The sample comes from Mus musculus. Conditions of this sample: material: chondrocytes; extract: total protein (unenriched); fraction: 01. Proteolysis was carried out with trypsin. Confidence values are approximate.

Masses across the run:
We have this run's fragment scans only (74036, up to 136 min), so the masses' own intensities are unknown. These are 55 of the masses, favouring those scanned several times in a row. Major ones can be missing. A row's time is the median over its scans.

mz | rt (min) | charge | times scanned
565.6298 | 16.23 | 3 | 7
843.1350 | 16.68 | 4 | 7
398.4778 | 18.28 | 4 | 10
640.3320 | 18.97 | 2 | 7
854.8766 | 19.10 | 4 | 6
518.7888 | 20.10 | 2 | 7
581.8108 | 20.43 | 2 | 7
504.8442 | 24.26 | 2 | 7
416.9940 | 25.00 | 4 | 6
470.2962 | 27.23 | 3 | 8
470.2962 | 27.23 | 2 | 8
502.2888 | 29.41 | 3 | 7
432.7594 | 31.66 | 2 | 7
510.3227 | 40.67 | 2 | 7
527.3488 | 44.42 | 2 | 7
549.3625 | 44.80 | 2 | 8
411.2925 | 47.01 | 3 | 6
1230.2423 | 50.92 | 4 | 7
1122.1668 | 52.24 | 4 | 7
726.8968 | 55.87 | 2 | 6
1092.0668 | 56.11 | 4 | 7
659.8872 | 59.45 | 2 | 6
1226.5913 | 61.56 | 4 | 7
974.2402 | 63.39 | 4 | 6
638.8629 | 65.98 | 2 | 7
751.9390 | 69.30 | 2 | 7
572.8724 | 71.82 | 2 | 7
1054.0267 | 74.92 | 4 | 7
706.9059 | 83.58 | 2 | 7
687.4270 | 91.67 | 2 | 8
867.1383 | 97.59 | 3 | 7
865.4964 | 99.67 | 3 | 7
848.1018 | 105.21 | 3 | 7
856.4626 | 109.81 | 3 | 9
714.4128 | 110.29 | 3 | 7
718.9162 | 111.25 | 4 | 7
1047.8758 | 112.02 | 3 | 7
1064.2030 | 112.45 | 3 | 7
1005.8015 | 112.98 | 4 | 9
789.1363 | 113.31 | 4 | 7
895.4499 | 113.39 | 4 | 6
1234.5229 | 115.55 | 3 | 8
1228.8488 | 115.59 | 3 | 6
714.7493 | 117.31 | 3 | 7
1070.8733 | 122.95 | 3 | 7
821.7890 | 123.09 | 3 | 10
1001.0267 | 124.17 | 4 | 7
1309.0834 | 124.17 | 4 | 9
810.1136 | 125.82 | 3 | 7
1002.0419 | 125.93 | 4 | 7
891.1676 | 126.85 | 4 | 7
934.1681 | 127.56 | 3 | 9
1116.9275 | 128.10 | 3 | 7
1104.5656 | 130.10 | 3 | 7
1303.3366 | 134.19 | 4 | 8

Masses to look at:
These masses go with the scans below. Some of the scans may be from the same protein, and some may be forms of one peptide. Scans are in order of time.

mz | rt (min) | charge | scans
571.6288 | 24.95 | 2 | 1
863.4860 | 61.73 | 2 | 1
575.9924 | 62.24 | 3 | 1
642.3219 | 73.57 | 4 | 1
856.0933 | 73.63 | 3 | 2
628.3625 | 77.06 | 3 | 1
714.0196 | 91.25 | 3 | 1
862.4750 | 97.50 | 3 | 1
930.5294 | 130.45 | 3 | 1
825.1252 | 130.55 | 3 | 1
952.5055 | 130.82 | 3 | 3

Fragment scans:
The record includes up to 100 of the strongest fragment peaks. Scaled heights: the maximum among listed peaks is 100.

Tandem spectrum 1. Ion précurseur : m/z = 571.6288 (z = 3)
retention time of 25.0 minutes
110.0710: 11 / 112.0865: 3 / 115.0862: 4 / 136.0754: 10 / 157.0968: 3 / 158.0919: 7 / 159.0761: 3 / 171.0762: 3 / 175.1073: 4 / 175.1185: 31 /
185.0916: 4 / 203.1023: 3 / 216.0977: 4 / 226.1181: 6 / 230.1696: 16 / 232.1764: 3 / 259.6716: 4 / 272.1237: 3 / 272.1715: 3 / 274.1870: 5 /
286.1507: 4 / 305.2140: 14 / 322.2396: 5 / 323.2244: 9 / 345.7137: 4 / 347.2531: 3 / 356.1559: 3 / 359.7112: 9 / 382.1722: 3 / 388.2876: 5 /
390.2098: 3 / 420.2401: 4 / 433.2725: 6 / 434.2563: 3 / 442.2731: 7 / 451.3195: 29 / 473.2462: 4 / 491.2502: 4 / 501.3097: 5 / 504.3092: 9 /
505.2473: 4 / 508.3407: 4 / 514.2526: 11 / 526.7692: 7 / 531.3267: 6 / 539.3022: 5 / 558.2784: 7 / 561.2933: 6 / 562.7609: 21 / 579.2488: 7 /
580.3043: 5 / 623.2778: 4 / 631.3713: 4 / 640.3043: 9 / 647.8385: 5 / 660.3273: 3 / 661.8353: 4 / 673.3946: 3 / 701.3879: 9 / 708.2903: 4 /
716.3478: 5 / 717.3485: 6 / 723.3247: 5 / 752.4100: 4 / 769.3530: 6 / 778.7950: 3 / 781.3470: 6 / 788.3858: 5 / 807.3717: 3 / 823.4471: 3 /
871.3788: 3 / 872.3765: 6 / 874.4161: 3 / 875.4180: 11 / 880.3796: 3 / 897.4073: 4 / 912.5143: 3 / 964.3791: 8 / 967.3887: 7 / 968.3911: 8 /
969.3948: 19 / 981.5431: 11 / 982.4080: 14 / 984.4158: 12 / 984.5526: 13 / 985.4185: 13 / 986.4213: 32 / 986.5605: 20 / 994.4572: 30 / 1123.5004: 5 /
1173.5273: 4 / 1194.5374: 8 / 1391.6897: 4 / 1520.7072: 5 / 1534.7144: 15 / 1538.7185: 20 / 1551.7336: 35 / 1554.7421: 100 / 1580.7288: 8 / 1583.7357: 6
Peak assignments: 175.1185 = y1 +R; 390.2098 = y3 +SQ; 640.3043 = y5 +SY; 769.3530 = y6 +E; 897.4073 = y7 +Q; 994.4572 = y8 +P; 1123.5004 = y9 +E; 1194.5374 = y10 +A; 259.6716 = b2 2+ +(tmtpro)-GR; 359.7112 = b4 2+ +AE; 580.3043 = b8 2+; 661.8353 = b9 2+ +Y; 158.0919 = y1-NH3; 286.1507 = y2-NH3; 623.2778 = y5-NH3; 880.3796 = y7-NH3; 501.3097 = b2-NH3; 701.3879 = b4-NH3; 1391.6897 = b10-H2O; 112.0865 = immonium R-NH3; 136.0754 = immonium Y; 305.2140 = tag ion
Assignment: (tmtpro)-GRAEPQESYSQR with an M+1 precursor
Certainty: 0.99
Also possible: none
From: eIF-2-alpha kinase GCN2 (Eif2ak4, Q9QZ05)

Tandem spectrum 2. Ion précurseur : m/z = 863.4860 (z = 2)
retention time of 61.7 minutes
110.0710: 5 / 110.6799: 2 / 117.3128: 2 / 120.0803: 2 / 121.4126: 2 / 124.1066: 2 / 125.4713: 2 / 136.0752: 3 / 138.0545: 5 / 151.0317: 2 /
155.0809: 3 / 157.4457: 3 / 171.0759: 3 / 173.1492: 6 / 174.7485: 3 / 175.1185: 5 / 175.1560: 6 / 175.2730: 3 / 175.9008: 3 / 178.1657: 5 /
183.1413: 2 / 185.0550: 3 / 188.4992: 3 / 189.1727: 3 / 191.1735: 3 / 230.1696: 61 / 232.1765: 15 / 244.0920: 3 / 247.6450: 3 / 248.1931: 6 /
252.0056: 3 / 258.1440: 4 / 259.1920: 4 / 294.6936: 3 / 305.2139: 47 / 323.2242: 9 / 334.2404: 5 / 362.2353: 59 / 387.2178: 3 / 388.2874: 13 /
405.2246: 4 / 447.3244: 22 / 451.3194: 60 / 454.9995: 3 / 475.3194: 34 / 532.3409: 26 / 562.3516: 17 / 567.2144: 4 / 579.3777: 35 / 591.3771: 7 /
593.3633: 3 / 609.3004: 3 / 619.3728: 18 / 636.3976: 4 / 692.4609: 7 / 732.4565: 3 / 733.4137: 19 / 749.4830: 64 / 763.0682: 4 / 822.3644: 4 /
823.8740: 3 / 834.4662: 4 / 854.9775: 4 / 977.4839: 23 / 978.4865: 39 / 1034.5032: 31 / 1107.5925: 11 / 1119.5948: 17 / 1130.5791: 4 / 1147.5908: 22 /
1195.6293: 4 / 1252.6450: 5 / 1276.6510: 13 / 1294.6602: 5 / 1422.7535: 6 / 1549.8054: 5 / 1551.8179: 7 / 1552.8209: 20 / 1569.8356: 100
Peak assignments: 451.3194 = y1 +K(tmtpro); 579.3777 = y2 +Q; 692.4609 = y3 +L; 749.4830 = y4 +G; 1107.5925 = y7 +NED; 362.2353 = b1 +(tmtpro)-G; 475.3194 = b2 +L; 532.3409 = b3 +G; 619.3728 = b4 +S; 733.4137 = b5 +N; 977.4839 = b7 +ED; 1034.5032 = b8 +G; 1147.5908 = b9 +L; 562.3516 = y2-NH3; 732.4565 = y4-NH3; 334.2404 = a1; 447.3244 = a2; 591.3771 = a4; 1119.5948 = a9; 854.9775 = parent-NH3 2+; 244.0920 = int NE; 258.1440 = int LGS; 305.2139 = tag ion
Assignment: (tmtpro)-GLGSNEDGLQK(tmtpro)
Certainty: 0.99
Also possible: none
From: E3 ubiquitin-protein ligase TRIM47 (Trim47, Q8C0E3)

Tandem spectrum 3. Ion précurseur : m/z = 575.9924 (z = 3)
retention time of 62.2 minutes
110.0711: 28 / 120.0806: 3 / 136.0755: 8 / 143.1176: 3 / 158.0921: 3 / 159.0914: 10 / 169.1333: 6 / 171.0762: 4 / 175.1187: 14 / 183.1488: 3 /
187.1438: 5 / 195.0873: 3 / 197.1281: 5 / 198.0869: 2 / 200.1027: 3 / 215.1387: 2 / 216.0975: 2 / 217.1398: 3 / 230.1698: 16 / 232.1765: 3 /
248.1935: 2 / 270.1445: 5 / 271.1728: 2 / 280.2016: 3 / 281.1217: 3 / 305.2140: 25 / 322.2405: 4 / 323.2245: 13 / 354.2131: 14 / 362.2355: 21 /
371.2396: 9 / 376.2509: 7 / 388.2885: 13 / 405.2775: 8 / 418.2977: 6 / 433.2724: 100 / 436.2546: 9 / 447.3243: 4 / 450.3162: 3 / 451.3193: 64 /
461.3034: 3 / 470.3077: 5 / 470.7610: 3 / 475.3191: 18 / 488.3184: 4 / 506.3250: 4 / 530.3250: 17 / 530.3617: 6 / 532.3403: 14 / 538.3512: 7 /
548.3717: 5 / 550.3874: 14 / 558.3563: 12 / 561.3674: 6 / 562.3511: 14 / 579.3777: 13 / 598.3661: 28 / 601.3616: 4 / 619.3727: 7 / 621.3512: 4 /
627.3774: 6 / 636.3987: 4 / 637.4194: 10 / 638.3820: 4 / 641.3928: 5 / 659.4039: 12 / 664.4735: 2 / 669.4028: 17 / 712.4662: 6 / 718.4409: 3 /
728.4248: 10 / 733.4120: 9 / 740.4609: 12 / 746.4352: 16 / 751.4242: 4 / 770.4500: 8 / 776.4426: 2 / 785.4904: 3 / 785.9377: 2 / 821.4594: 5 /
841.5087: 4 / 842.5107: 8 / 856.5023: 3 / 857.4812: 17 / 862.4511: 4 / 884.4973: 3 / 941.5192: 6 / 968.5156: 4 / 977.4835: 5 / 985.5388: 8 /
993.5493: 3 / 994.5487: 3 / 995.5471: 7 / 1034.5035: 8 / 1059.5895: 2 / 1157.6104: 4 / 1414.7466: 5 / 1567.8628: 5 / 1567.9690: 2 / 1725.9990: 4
The same neutral mass as scan 2, at another charge. The peaks in common include that scan's b2, b3, b4, b5, b7, b8, y1 and y2.
Peak assignments: 451.3193 = y1 +K(tmtpro); 579.3777 = y2 +Q; 993.5493 = y6; 362.2355 = b1 +(tmtpro)-G; 475.3191 = b2 +L; 532.3403 = b3 +G; 619.3727 = b4 +S; 733.4120 = b5 +N; 862.4511 = b6 +E; 977.4835 = b7 +D; 1034.5035 = b8 +G; 561.3674 = y2-H2O; 562.3511 = y2-NH3; 601.3616 = b4-H2O; 447.3243 = a2; 305.2140 = tag ion; 994.5487 = y6 13C
Assignment: (tmtpro)-GLGSNEDGLQK(tmtpro)
Certainty: 0.99
Also possible: none
From: E3 ubiquitin-protein ligase TRIM47 (Trim47, Q8C0E3)
Looks chimeric with: (tmtpro)-GPVTSHGFSVK(tmtpro) [z=3] - 550.3874 = y2; 558.3563 = b3; 637.4194 = y3; 659.4039 = b4; 746.4352 = b5; 841.5087 = y5

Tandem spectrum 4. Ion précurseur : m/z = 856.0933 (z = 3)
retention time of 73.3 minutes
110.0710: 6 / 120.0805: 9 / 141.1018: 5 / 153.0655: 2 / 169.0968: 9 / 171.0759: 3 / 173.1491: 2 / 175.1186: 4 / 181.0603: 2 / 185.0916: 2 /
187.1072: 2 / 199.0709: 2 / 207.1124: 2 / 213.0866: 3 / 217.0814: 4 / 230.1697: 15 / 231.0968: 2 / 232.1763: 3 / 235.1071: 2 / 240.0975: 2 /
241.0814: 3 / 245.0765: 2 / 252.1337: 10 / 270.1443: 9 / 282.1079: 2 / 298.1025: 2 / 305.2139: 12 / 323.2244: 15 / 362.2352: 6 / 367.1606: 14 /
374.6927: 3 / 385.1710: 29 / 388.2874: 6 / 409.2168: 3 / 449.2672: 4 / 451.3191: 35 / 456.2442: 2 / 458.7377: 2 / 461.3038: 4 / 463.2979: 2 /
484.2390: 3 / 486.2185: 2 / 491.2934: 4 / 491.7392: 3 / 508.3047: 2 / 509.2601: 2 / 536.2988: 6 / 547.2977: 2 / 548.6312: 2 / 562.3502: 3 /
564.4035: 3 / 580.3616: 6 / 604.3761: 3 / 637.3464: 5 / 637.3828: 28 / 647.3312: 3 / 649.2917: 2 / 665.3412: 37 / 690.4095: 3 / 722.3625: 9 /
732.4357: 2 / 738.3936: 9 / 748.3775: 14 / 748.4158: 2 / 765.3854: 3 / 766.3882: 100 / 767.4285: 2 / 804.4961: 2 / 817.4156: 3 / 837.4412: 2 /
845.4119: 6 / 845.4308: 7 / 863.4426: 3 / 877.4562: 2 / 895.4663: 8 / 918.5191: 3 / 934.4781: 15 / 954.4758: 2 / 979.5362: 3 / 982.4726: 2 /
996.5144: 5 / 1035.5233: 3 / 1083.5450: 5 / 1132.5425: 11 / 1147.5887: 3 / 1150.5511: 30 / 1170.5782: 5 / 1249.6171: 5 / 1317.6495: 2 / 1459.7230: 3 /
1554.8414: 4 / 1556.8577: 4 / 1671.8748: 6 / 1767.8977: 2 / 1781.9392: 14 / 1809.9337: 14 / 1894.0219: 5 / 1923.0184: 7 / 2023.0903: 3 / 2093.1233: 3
Peak assignments: 451.3191 = y1 +K(tmtpro); 580.3616 = y2 +E; 637.3828 = y3 +G; 895.4663 = y5 +EE; 996.5144 = y6 +T; 1083.5450 = y7 +S; 1170.5782 = y8 +S; 1317.6495 = y9 +F; 362.2352 = b1 +(tmtpro)-G; 449.2672 = b2 +S; 536.2988 = b3 +S; 665.3412 = b4 +E; 766.3882 = b5 +T; 863.4426 = b6 +P; 934.4781 = b7 +A; 1035.5233 = b8 +T; 1150.5511 = b9 +D; 1249.6171 = b10 +V; 562.3502 = y2-H2O; 748.4158 = y4-H2O; 877.4562 = y5-H2O; 647.3312 = b4-H2O; 748.3775 = b5-H2O; 845.4308 = b6-H2O; 1132.5425 = b9-H2O; 508.3047 = a3; 637.3464 = a4; 738.3936 = a5; 141.1018 = int PA-CO; 169.0968 = int PA; 199.0709 = int SE-H2O; 207.1124 = int FS-CO; 213.0866 = int ET-H2O; 217.0814 = int SE; 231.0968 = int ET; 235.1071 = int FS; 252.1337 = int TPA-H2O; 270.1443 = int TPA; 385.1710 = int PATD; 484.2390 = int PATDV; 120.0805 = immonium F; 305.2139 = tag ion
Assignment: (tmtpro)-GSSETPATDVFSSTEEGEK(tmtpro)
Certainty: 0.99
Also possible: none
From: 26S proteasome non-ATPase regulatory subunit 12 (Psmd12, Q9D8W5)

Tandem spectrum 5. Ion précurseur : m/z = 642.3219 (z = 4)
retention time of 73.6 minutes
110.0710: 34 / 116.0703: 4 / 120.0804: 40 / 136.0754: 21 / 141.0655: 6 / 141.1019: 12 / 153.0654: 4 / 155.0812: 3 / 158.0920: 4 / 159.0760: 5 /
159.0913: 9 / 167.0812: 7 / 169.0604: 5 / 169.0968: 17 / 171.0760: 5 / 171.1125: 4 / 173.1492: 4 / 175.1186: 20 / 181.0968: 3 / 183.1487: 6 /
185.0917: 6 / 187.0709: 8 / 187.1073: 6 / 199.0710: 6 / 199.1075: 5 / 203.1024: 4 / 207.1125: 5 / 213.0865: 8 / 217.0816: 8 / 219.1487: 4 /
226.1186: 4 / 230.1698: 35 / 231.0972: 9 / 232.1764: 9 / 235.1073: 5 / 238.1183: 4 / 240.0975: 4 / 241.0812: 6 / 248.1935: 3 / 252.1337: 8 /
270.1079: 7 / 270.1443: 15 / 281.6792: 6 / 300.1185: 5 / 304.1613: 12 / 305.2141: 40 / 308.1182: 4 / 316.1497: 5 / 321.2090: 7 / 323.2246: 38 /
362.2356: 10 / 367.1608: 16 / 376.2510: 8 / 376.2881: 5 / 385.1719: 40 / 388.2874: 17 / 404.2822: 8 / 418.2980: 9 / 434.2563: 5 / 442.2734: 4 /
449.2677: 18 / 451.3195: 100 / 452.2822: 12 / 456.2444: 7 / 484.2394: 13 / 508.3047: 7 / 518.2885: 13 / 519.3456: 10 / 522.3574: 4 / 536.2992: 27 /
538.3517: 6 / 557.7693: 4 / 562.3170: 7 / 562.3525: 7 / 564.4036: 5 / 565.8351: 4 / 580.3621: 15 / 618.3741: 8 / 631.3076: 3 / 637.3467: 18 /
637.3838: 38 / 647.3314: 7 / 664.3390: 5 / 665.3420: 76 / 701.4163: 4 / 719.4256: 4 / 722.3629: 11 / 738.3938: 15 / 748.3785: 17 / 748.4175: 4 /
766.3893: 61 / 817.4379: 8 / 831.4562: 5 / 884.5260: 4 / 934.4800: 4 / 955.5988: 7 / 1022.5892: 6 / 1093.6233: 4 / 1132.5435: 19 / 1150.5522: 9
Same neutral mass as scan 4, in a different charge state and at about the same time. The peaks in common include scan 4's b3, b4, b5, b7, b9, y1, y2 and y3.
Peak assignments: 451.3195 = y1 +K(tmtpro); 580.3621 = y2 +E; 637.3838 = y3 +G; 362.2356 = b1 +(tmtpro)-G; 449.2677 = b2 +S; 536.2992 = b3 +S; 665.3420 = b4 +E; 766.3893 = b5 +T; 934.4800 = b7 +PA; 1150.5522 = b9 +TD; 562.3525 = y2-H2O; 281.6792 = y2-H2O 2+; 748.4175 = y4-H2O; 518.2885 = b3-H2O; 647.3314 = b4-H2O; 748.3785 = b5-H2O; 1132.5435 = b9-H2O; 508.3047 = a3; 637.3467 = a4; 738.3938 = a5; 252.1337 = int TPA-H2O; 270.1443 = int TPA; 316.1497 = int TDV; 385.1719 = int PATD; 484.2394 = int PATDV; 631.3076 = int PATDVF; 120.0804 = immonium F; 305.2141 = tag ion
Assignment: (tmtpro)-GSSETPATDVFSSTEEGEK(tmtpro)
Certainty: 0.99
Also possible: none
From: 26S proteasome non-ATPase regulatory subunit 12 (Psmd12, Q9D8W5)

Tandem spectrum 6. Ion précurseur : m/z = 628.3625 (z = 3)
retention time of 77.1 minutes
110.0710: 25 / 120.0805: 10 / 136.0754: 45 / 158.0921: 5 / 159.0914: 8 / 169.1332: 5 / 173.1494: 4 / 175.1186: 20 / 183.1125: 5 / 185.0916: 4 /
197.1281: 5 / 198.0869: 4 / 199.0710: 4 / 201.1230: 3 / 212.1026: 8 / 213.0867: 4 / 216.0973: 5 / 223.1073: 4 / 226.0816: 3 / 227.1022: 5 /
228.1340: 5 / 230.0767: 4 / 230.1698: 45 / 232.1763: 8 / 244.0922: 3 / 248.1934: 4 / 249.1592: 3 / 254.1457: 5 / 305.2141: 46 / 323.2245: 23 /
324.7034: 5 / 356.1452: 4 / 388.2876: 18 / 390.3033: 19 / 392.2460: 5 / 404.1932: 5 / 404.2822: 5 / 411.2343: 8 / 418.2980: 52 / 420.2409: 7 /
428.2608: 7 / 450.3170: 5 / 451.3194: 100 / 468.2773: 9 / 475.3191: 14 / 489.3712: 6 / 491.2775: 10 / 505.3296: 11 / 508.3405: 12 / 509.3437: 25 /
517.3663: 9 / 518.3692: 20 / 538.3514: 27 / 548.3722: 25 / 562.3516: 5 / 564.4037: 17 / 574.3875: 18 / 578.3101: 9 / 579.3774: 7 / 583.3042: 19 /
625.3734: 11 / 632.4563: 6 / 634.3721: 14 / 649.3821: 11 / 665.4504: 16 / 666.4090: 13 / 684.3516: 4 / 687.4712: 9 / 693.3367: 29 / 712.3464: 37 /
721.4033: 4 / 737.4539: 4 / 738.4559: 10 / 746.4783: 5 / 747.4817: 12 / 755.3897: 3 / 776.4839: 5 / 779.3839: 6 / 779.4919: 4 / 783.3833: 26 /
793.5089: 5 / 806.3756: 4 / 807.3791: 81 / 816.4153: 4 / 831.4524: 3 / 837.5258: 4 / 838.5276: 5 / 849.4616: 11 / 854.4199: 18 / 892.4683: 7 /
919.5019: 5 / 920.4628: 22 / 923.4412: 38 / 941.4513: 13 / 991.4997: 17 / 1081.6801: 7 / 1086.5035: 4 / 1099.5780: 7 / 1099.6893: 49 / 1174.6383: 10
Peak assignments: 451.3194 = y1 +K(tmtpro); 564.4037 = y2 +L; 665.4504 = y3 +T; 793.5089 = y4 +Q; 420.2409 = b1 +(tmtpro)-D; 491.2775 = b2 +A; 578.3101 = b3 +S; 693.3367 = b4 +D; 807.3791 = b5 +N; 920.4628 = b6 +L; 991.4997 = b7 +A; 776.4839 = y4-NH3; 392.2460 = a1; 779.3839 = a5; 892.4683 = a6; 305.2141 = tag ion
Assignment: (tmtpro)-DASDNLAVQTLK(tmtpro)
Certainty: 0.99
Also possible: none
From: eIF-2-alpha kinase GCN2 (Eif2ak4, Q9QZ05)

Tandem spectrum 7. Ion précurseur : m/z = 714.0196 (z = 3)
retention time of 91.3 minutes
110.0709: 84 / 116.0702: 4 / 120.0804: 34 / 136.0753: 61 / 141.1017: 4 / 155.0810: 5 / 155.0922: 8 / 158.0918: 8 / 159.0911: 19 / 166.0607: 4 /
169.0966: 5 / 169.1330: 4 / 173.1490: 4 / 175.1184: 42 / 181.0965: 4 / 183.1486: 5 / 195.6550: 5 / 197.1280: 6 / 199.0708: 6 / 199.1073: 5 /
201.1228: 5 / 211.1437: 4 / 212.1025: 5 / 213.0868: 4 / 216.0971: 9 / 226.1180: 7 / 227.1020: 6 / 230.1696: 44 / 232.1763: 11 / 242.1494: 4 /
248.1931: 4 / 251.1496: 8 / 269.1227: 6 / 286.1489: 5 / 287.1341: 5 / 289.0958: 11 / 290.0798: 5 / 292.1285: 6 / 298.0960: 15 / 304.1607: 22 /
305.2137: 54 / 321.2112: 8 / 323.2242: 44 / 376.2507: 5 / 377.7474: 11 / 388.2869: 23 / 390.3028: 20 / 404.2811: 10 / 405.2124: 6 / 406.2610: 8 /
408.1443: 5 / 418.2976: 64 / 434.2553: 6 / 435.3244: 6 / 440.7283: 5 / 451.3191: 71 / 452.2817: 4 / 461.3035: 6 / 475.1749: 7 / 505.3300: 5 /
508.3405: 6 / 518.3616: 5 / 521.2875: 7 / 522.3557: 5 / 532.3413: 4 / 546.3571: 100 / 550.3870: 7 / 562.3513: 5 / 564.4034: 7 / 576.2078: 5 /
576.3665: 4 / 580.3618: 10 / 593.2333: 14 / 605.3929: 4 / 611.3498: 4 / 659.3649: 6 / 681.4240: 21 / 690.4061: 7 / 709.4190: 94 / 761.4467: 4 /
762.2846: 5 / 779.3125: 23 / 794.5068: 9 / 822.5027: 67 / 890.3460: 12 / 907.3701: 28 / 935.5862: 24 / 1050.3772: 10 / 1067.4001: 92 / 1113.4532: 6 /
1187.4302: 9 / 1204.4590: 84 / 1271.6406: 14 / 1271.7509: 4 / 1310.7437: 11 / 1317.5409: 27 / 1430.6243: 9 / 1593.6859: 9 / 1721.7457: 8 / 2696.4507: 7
Peak assignments: 175.1184 = y1 +R; 304.1607 = y2 +E; 593.2333 = y4 +C(cam)E; 779.3125 = y5 +W; 907.3701 = y6 +Q; 1067.4001 = y7 +C(cam); 1204.4590 = y8 +H; 1317.5409 = y9 +I; 1430.6243 = y10 +L; 1593.6859 = y11 +Y; 1721.7457 = y12 +Q; 418.2976 = b1 +(tmtpro)-I; 546.3571 = b2 +Q; 709.4190 = b3 +Y; 822.5027 = b4 +L; 935.5862 = b5 +I; 158.0918 = y1-NH3; 286.1489 = y2-H2O; 287.1341 = y2-NH3; 576.2078 = y4-NH3; 762.2846 = y5-NH3; 890.3460 = y6-NH3; 1050.3772 = y7-NH3; 1187.4302 = y8-NH3; 390.3028 = a1; 518.3616 = a2; 681.4240 = a3; 794.5068 = a4; 251.1496 = int IH; 289.0958 = int C(cam)Q; 290.0798 = int C(cam)E; 292.1285 = int QY; 298.0960 = int HC(cam); 405.2124 = int QYL; 475.1749 = int C(cam)QW; 110.0709 = immonium H; 136.0753 = immonium Y; 159.0911 = immonium W; 305.2137 = tag ion
Assignment: (tmtpro)-IQYLIHC(cam)QWC(cam)EER with an M+1 precursor
Certainty: 0.99
Also possible: none
From: tRNA (guanine(27)-N(2))-dimethyltransferase (Trmt1l, A2RSY6)

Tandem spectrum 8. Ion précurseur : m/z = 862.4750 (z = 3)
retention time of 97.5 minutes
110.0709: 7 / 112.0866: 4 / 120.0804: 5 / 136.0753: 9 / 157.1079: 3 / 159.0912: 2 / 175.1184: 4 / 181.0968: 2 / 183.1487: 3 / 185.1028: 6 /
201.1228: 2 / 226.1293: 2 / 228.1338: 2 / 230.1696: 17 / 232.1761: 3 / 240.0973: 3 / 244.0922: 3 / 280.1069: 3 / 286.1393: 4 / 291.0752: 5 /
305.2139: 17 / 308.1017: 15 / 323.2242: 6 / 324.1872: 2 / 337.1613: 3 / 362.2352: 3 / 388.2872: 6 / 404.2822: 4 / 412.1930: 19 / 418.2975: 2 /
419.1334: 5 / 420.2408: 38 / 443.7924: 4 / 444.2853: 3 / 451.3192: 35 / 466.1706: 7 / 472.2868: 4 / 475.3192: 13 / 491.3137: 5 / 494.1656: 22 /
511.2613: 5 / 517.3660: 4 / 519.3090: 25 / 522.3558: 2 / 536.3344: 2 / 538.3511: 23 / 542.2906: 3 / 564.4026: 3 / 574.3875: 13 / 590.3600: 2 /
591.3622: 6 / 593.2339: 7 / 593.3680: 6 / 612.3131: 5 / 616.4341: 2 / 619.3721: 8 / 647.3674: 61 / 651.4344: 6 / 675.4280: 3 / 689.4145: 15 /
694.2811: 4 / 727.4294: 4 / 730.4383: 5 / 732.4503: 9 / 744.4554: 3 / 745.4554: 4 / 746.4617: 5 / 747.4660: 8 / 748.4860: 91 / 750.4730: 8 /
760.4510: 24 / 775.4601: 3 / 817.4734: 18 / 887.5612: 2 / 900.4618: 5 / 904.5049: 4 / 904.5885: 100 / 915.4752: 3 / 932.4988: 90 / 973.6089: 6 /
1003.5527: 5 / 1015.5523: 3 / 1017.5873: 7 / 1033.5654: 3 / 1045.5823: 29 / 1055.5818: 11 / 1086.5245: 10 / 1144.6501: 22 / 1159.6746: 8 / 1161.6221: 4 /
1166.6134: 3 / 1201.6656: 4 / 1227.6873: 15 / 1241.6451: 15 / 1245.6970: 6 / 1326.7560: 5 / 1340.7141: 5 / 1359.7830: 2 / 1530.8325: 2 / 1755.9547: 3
Peak assignments: 451.3192 = y1 +K(tmtpro); 538.3511 = y2 +S; 651.4344 = y3 +L; 748.4860 = y4 +P; 904.5885 = y5 +R; 1055.5818 = y6 +C(triox); 1241.6451 = y8 +GE; 1340.7141 = y9 +V; 420.2408 = b1 +(tmtpro)-D; 519.3090 = b2 +V; 647.3674 = b3 +Q; 760.4510 = b4 +I; 817.4734 = b5 +G; 932.4988 = b6 +D; 1045.5823 = b7 +I; 1144.6501 = b8 +V; 1245.6970 = b9 +T; 1530.8325 = b12 +VGE; 887.5612 = y5-NH3; 443.7924 = y5-H2O 2+; 444.2853 = y5-NH3 2+; 1166.6134 = y7-H2O; 915.4752 = b6-NH3; 1227.6873 = b9-H2O; 1326.7560 = b10-H2O; 491.3137 = a2; 619.3721 = a3; 904.5049 = a6; 1017.5873 = a7; 201.1228 = int VT; 228.1338 = int VQ; 280.1069 = int C(triox)R-CO; 286.1393 = int IGD; 308.1017 = int C(triox)R; 494.1656 = int GEC(triox)R; 112.0866 = immonium R-NH3; 305.2139 = tag ion
Assignment: (tmtpro)-DVQIGDIVTVGEC(triox)RPLSK(tmtpro)
Certainty: 0.90
Also possible: none
From: Small ribosomal subunit protein uS17 (Rps11, P62281)

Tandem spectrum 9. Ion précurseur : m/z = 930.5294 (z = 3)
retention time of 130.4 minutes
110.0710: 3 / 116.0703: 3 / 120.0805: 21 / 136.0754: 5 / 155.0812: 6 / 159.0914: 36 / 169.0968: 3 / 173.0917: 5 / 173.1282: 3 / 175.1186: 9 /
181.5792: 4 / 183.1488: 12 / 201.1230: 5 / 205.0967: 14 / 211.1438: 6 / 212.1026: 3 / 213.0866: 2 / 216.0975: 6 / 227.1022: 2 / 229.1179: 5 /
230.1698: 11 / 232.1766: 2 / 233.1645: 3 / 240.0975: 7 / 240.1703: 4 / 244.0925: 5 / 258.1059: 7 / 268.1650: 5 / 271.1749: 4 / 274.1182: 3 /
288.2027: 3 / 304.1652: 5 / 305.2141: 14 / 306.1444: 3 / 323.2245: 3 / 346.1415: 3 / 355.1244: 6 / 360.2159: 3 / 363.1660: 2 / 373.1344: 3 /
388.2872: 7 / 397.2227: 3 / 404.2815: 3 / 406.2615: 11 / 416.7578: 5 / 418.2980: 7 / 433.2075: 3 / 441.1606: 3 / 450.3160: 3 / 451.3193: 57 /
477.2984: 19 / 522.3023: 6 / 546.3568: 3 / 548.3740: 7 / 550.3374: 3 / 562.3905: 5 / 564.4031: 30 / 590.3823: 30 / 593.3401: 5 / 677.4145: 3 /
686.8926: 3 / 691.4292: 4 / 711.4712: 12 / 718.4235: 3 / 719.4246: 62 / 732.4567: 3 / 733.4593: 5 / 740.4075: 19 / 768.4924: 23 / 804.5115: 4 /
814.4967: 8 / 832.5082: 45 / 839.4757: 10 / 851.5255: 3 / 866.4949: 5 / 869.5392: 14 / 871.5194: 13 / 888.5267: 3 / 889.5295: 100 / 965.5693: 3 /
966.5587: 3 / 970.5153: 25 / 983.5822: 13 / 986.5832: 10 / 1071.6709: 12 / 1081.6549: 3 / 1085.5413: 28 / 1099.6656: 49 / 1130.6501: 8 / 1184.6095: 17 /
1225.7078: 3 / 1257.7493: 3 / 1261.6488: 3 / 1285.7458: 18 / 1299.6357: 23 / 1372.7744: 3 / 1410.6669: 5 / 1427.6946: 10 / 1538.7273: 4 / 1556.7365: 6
Peak assignments: 451.3193 = y1 +K(tmtpro); 564.4031 = y2 +L; 711.4712 = y3 +F; 768.4924 = y4 +G; 869.5392 = y5 +T; 983.5822 = y6 +N; 1130.6501 = y7 +F; 406.2615 = b1 +(tmtpro)-T; 477.2984 = b2 +A; 590.3823 = b3 +I; 719.4246 = b4 +E; 832.5082 = b5 +L; 889.5295 = b6 +G; 986.5832 = b7 +P; 1099.6656 = b8 +L; 1285.7458 = b9 +W; 1372.7744 = b10 +S; 851.5255 = y5-H2O; 965.5693 = y6-H2O; 966.5587 = y6-NH3; 814.4967 = b5-H2O; 871.5194 = b6-H2O; 1081.6549 = b8-H2O; 562.3905 = a3; 691.4292 = a4; 804.5115 = a5; 1071.6709 = a8; 1257.7493 = a9; 155.0812 = int GP; 173.1282 = int SL-CO; 183.1488 = int PL-CO; 201.1230 = int SL; 205.0967 = int GF; 211.1438 = int PL; 216.0975 = int NT; 268.1650 = int LGP; 274.1182 = int WS; 306.1444 = int TGF; 363.1660 = int FNT; 397.2227 = int PLW; 120.0805 = immonium F; 159.0914 = immonium W; 305.2141 = tag ion
Assignment: (tmtpro)-TAIELGPLWSSSLFNTGFLK(tmtpro)
Certainty: 0.99
Also possible: none
From: tRNA (guanine(27)-N(2))-dimethyltransferase (Trmt1l, A2RSY6)

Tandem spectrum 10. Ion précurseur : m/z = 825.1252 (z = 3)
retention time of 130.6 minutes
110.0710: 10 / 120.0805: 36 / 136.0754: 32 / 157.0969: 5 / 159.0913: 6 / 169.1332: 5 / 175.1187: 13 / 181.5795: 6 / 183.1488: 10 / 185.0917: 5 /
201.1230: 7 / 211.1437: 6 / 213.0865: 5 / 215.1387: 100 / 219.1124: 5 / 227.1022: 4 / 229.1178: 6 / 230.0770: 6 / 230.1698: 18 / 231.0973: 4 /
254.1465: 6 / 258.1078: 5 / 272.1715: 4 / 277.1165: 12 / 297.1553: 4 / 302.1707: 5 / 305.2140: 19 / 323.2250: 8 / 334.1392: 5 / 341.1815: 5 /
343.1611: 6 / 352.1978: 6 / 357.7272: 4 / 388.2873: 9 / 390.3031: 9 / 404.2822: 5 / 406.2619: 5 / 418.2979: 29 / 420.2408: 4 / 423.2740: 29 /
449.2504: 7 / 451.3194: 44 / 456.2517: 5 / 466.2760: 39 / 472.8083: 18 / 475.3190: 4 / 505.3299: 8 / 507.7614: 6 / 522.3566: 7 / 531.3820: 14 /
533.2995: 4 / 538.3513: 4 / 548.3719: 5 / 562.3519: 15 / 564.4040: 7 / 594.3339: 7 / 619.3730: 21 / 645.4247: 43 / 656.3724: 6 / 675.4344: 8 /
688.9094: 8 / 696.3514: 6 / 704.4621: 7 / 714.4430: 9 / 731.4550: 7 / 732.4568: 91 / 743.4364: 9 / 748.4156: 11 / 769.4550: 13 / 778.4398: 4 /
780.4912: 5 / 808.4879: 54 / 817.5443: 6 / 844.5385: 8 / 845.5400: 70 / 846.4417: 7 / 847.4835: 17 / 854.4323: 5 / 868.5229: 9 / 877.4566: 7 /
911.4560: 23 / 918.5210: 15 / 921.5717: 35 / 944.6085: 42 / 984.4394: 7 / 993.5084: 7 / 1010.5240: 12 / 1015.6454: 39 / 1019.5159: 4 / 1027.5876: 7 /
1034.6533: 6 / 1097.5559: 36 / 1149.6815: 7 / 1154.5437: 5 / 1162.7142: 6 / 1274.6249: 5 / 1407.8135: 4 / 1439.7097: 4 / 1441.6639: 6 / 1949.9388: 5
Peak assignments: 175.1187 = y1 +R; 272.1715 = y2 +P; 466.2760 = y4 +PP; 594.3339 = y5 +Q; 911.4560 = y8 +STE; 1010.5240 = y9 +V; 1097.5559 = y10 +S; 1439.7097 = y13 +DNL; 418.2979 = b1 +(tmtpro)-L; 531.3820 = b2 +L; 645.4247 = b3 +N; 808.4879 = b4 +Y; 921.5717 = b5 +L; 1034.6533 = b6 +L; 1149.6815 = b7 +D; 352.1978 = y3-NH3; 449.2504 = y4-NH3; 390.3031 = a1; 780.4912 = a4; 343.1611 = int LDN; 136.0754 = immonium Y; 305.2140 = tag ion
Assignment: (tmtpro)-LLNYLLDNLSVSTEQPPPR
Certainty: 0.99
Also possible: none
From: Isoform 2 of CCR4-NOT transcription complex subunit 6 (Cnot6, Q8K3P5-2)

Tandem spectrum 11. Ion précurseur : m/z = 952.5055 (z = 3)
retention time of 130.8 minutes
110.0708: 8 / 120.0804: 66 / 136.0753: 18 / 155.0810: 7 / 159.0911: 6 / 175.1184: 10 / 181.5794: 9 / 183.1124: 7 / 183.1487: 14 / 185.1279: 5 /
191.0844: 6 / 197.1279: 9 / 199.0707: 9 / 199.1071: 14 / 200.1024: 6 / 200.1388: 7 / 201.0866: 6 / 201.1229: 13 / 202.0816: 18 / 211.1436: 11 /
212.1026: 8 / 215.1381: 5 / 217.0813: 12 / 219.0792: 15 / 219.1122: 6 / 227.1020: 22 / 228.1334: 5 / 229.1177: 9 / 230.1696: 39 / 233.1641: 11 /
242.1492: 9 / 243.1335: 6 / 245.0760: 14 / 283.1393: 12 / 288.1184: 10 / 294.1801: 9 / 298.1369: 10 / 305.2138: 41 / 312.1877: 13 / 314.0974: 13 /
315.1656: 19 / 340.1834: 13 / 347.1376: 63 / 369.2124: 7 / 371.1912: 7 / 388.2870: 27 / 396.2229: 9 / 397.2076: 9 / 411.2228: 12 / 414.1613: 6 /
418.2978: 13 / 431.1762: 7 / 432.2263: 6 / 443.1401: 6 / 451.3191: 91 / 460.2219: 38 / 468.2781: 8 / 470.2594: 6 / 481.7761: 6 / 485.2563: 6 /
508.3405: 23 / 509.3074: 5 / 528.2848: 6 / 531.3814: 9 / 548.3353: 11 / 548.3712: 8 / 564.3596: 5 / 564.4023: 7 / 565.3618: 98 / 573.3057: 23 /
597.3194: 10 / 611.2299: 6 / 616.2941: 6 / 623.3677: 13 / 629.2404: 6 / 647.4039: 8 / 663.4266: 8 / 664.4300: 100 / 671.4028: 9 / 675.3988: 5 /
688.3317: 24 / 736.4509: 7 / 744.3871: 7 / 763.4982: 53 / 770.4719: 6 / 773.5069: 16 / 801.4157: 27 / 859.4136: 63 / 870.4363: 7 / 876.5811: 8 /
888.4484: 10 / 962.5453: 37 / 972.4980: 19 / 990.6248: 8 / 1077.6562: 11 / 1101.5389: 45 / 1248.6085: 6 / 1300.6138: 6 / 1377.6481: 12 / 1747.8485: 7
Peak assignments: 451.3191 = y1 +K(tmtpro); 565.3618 = y2 +N; 664.4300 = y3 +V; 763.4982 = y4 +V; 876.5811 = y5 +L; 990.6248 = y6 +N; 1077.6562 = y7 +S; 219.0792 = b2 +M(ox)A; 347.1376 = b3 +Q; 460.2219 = b4 +L; 573.3057 = b5 +L; 688.3317 = b6 +D; 801.4157 = b7 +L; 888.4484 = b8 +S; 548.3353 = y2-NH3; 647.4039 = y3-NH3; 155.0810 = b2-CH4SO; 283.1393 = b3-CH4SO; 396.2229 = b4-CH4SO; 509.3074 = b5-CH4SO; 870.4363 = b8-H2O; 1300.6138 = b12-H2O; 191.0844 = a2; 432.2263 = a4; 183.1124 = int LS-H2O; 199.0707 = int ES-H2O; 200.1024 = int AQ; 200.1388 = int NL-CO; 201.0866 = int EA; 201.1229 = int LS; 202.0816 = int SN; 217.0813 = int ES; 219.1122 = int AF; 228.1334 = int NL; 229.1177 = int LD; 242.1492 = int QL; 245.0760 = int DE; 288.1184 = int SEA; 315.1656 = int LSN; 431.1762 = int SVDE; 470.2594 = int QLLD; 120.0804 = immonium F; 305.2138 = tag ion
Assignment: M(ox)AQLLDLSVDESEAFLSNLVVNK(tmtpro)
Certainty: 0.99
Also possible: none
From: 26S proteasome non-ATPase regulatory subunit 12 (Psmd12, Q9D8W5)

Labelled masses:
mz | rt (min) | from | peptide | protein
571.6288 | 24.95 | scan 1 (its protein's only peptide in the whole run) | (tmtpro)-GRAEPQESYSQR with an M+1 precursor | Eif2ak4 (rests on one peptide)
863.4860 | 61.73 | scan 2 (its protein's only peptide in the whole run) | (tmtpro)-GLGSNEDGLQK(tmtpro) | Trim47 (rests on one peptide)
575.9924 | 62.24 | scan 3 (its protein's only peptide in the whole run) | (tmtpro)-GLGSNEDGLQK(tmtpro) | Trim47 (rests on one peptide)
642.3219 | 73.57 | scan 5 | (tmtpro)-GSSETPATDVFSSTEEGEK(tmtpro) | Psmd12
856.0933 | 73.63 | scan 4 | (tmtpro)-GSSETPATDVFSSTEEGEK(tmtpro) | Psmd12
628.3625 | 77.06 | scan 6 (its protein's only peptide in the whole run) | (tmtpro)-DASDNLAVQTLK(tmtpro) | Eif2ak4 (rests on one peptide)
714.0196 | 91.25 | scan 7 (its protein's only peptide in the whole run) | (tmtpro)-IQYLIHC(cam)QWC(cam)EER with an M+1 precursor | Trmt1l (rests on one peptide)
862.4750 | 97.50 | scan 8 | (tmtpro)-DVQIGDIVTVGEC(triox)RPLSK(tmtpro) | Rps11
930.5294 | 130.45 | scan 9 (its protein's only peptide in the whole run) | (tmtpro)-TAIELGPLWSSSLFNTGFLK(tmtpro) | Trmt1l (rests on one peptide)
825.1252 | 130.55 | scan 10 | (tmtpro)-LLNYLLDNLSVSTEQPPPR | Cnot6
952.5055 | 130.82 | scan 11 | M(ox)AQLLDLSVDESEAFLSNLVVNK(tmtpro) | Psmd12

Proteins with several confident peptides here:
- Scans 1 and 6: 2 peptides of eIF-2-alpha kinase GCN2 (Eif2ak4, Q9QZ05). These scans cover residues 11-22 and 1501-1512 of its 1648 residues.
- Scans 4, 5 and 11: 2 peptides of 26S proteasome non-ATPase regulatory subunit 12 (Psmd12, Q9D8W5). These scans cover residues 331-349 and 378-400 of its 456 residues.
- Scans 7 and 9: 2 peptides of tRNA (guanine(27)-N(2))-dimethyltransferase (Trmt1l, A2RSY6). These scans cover residues 477-489 and 518-537 of its 728 residues.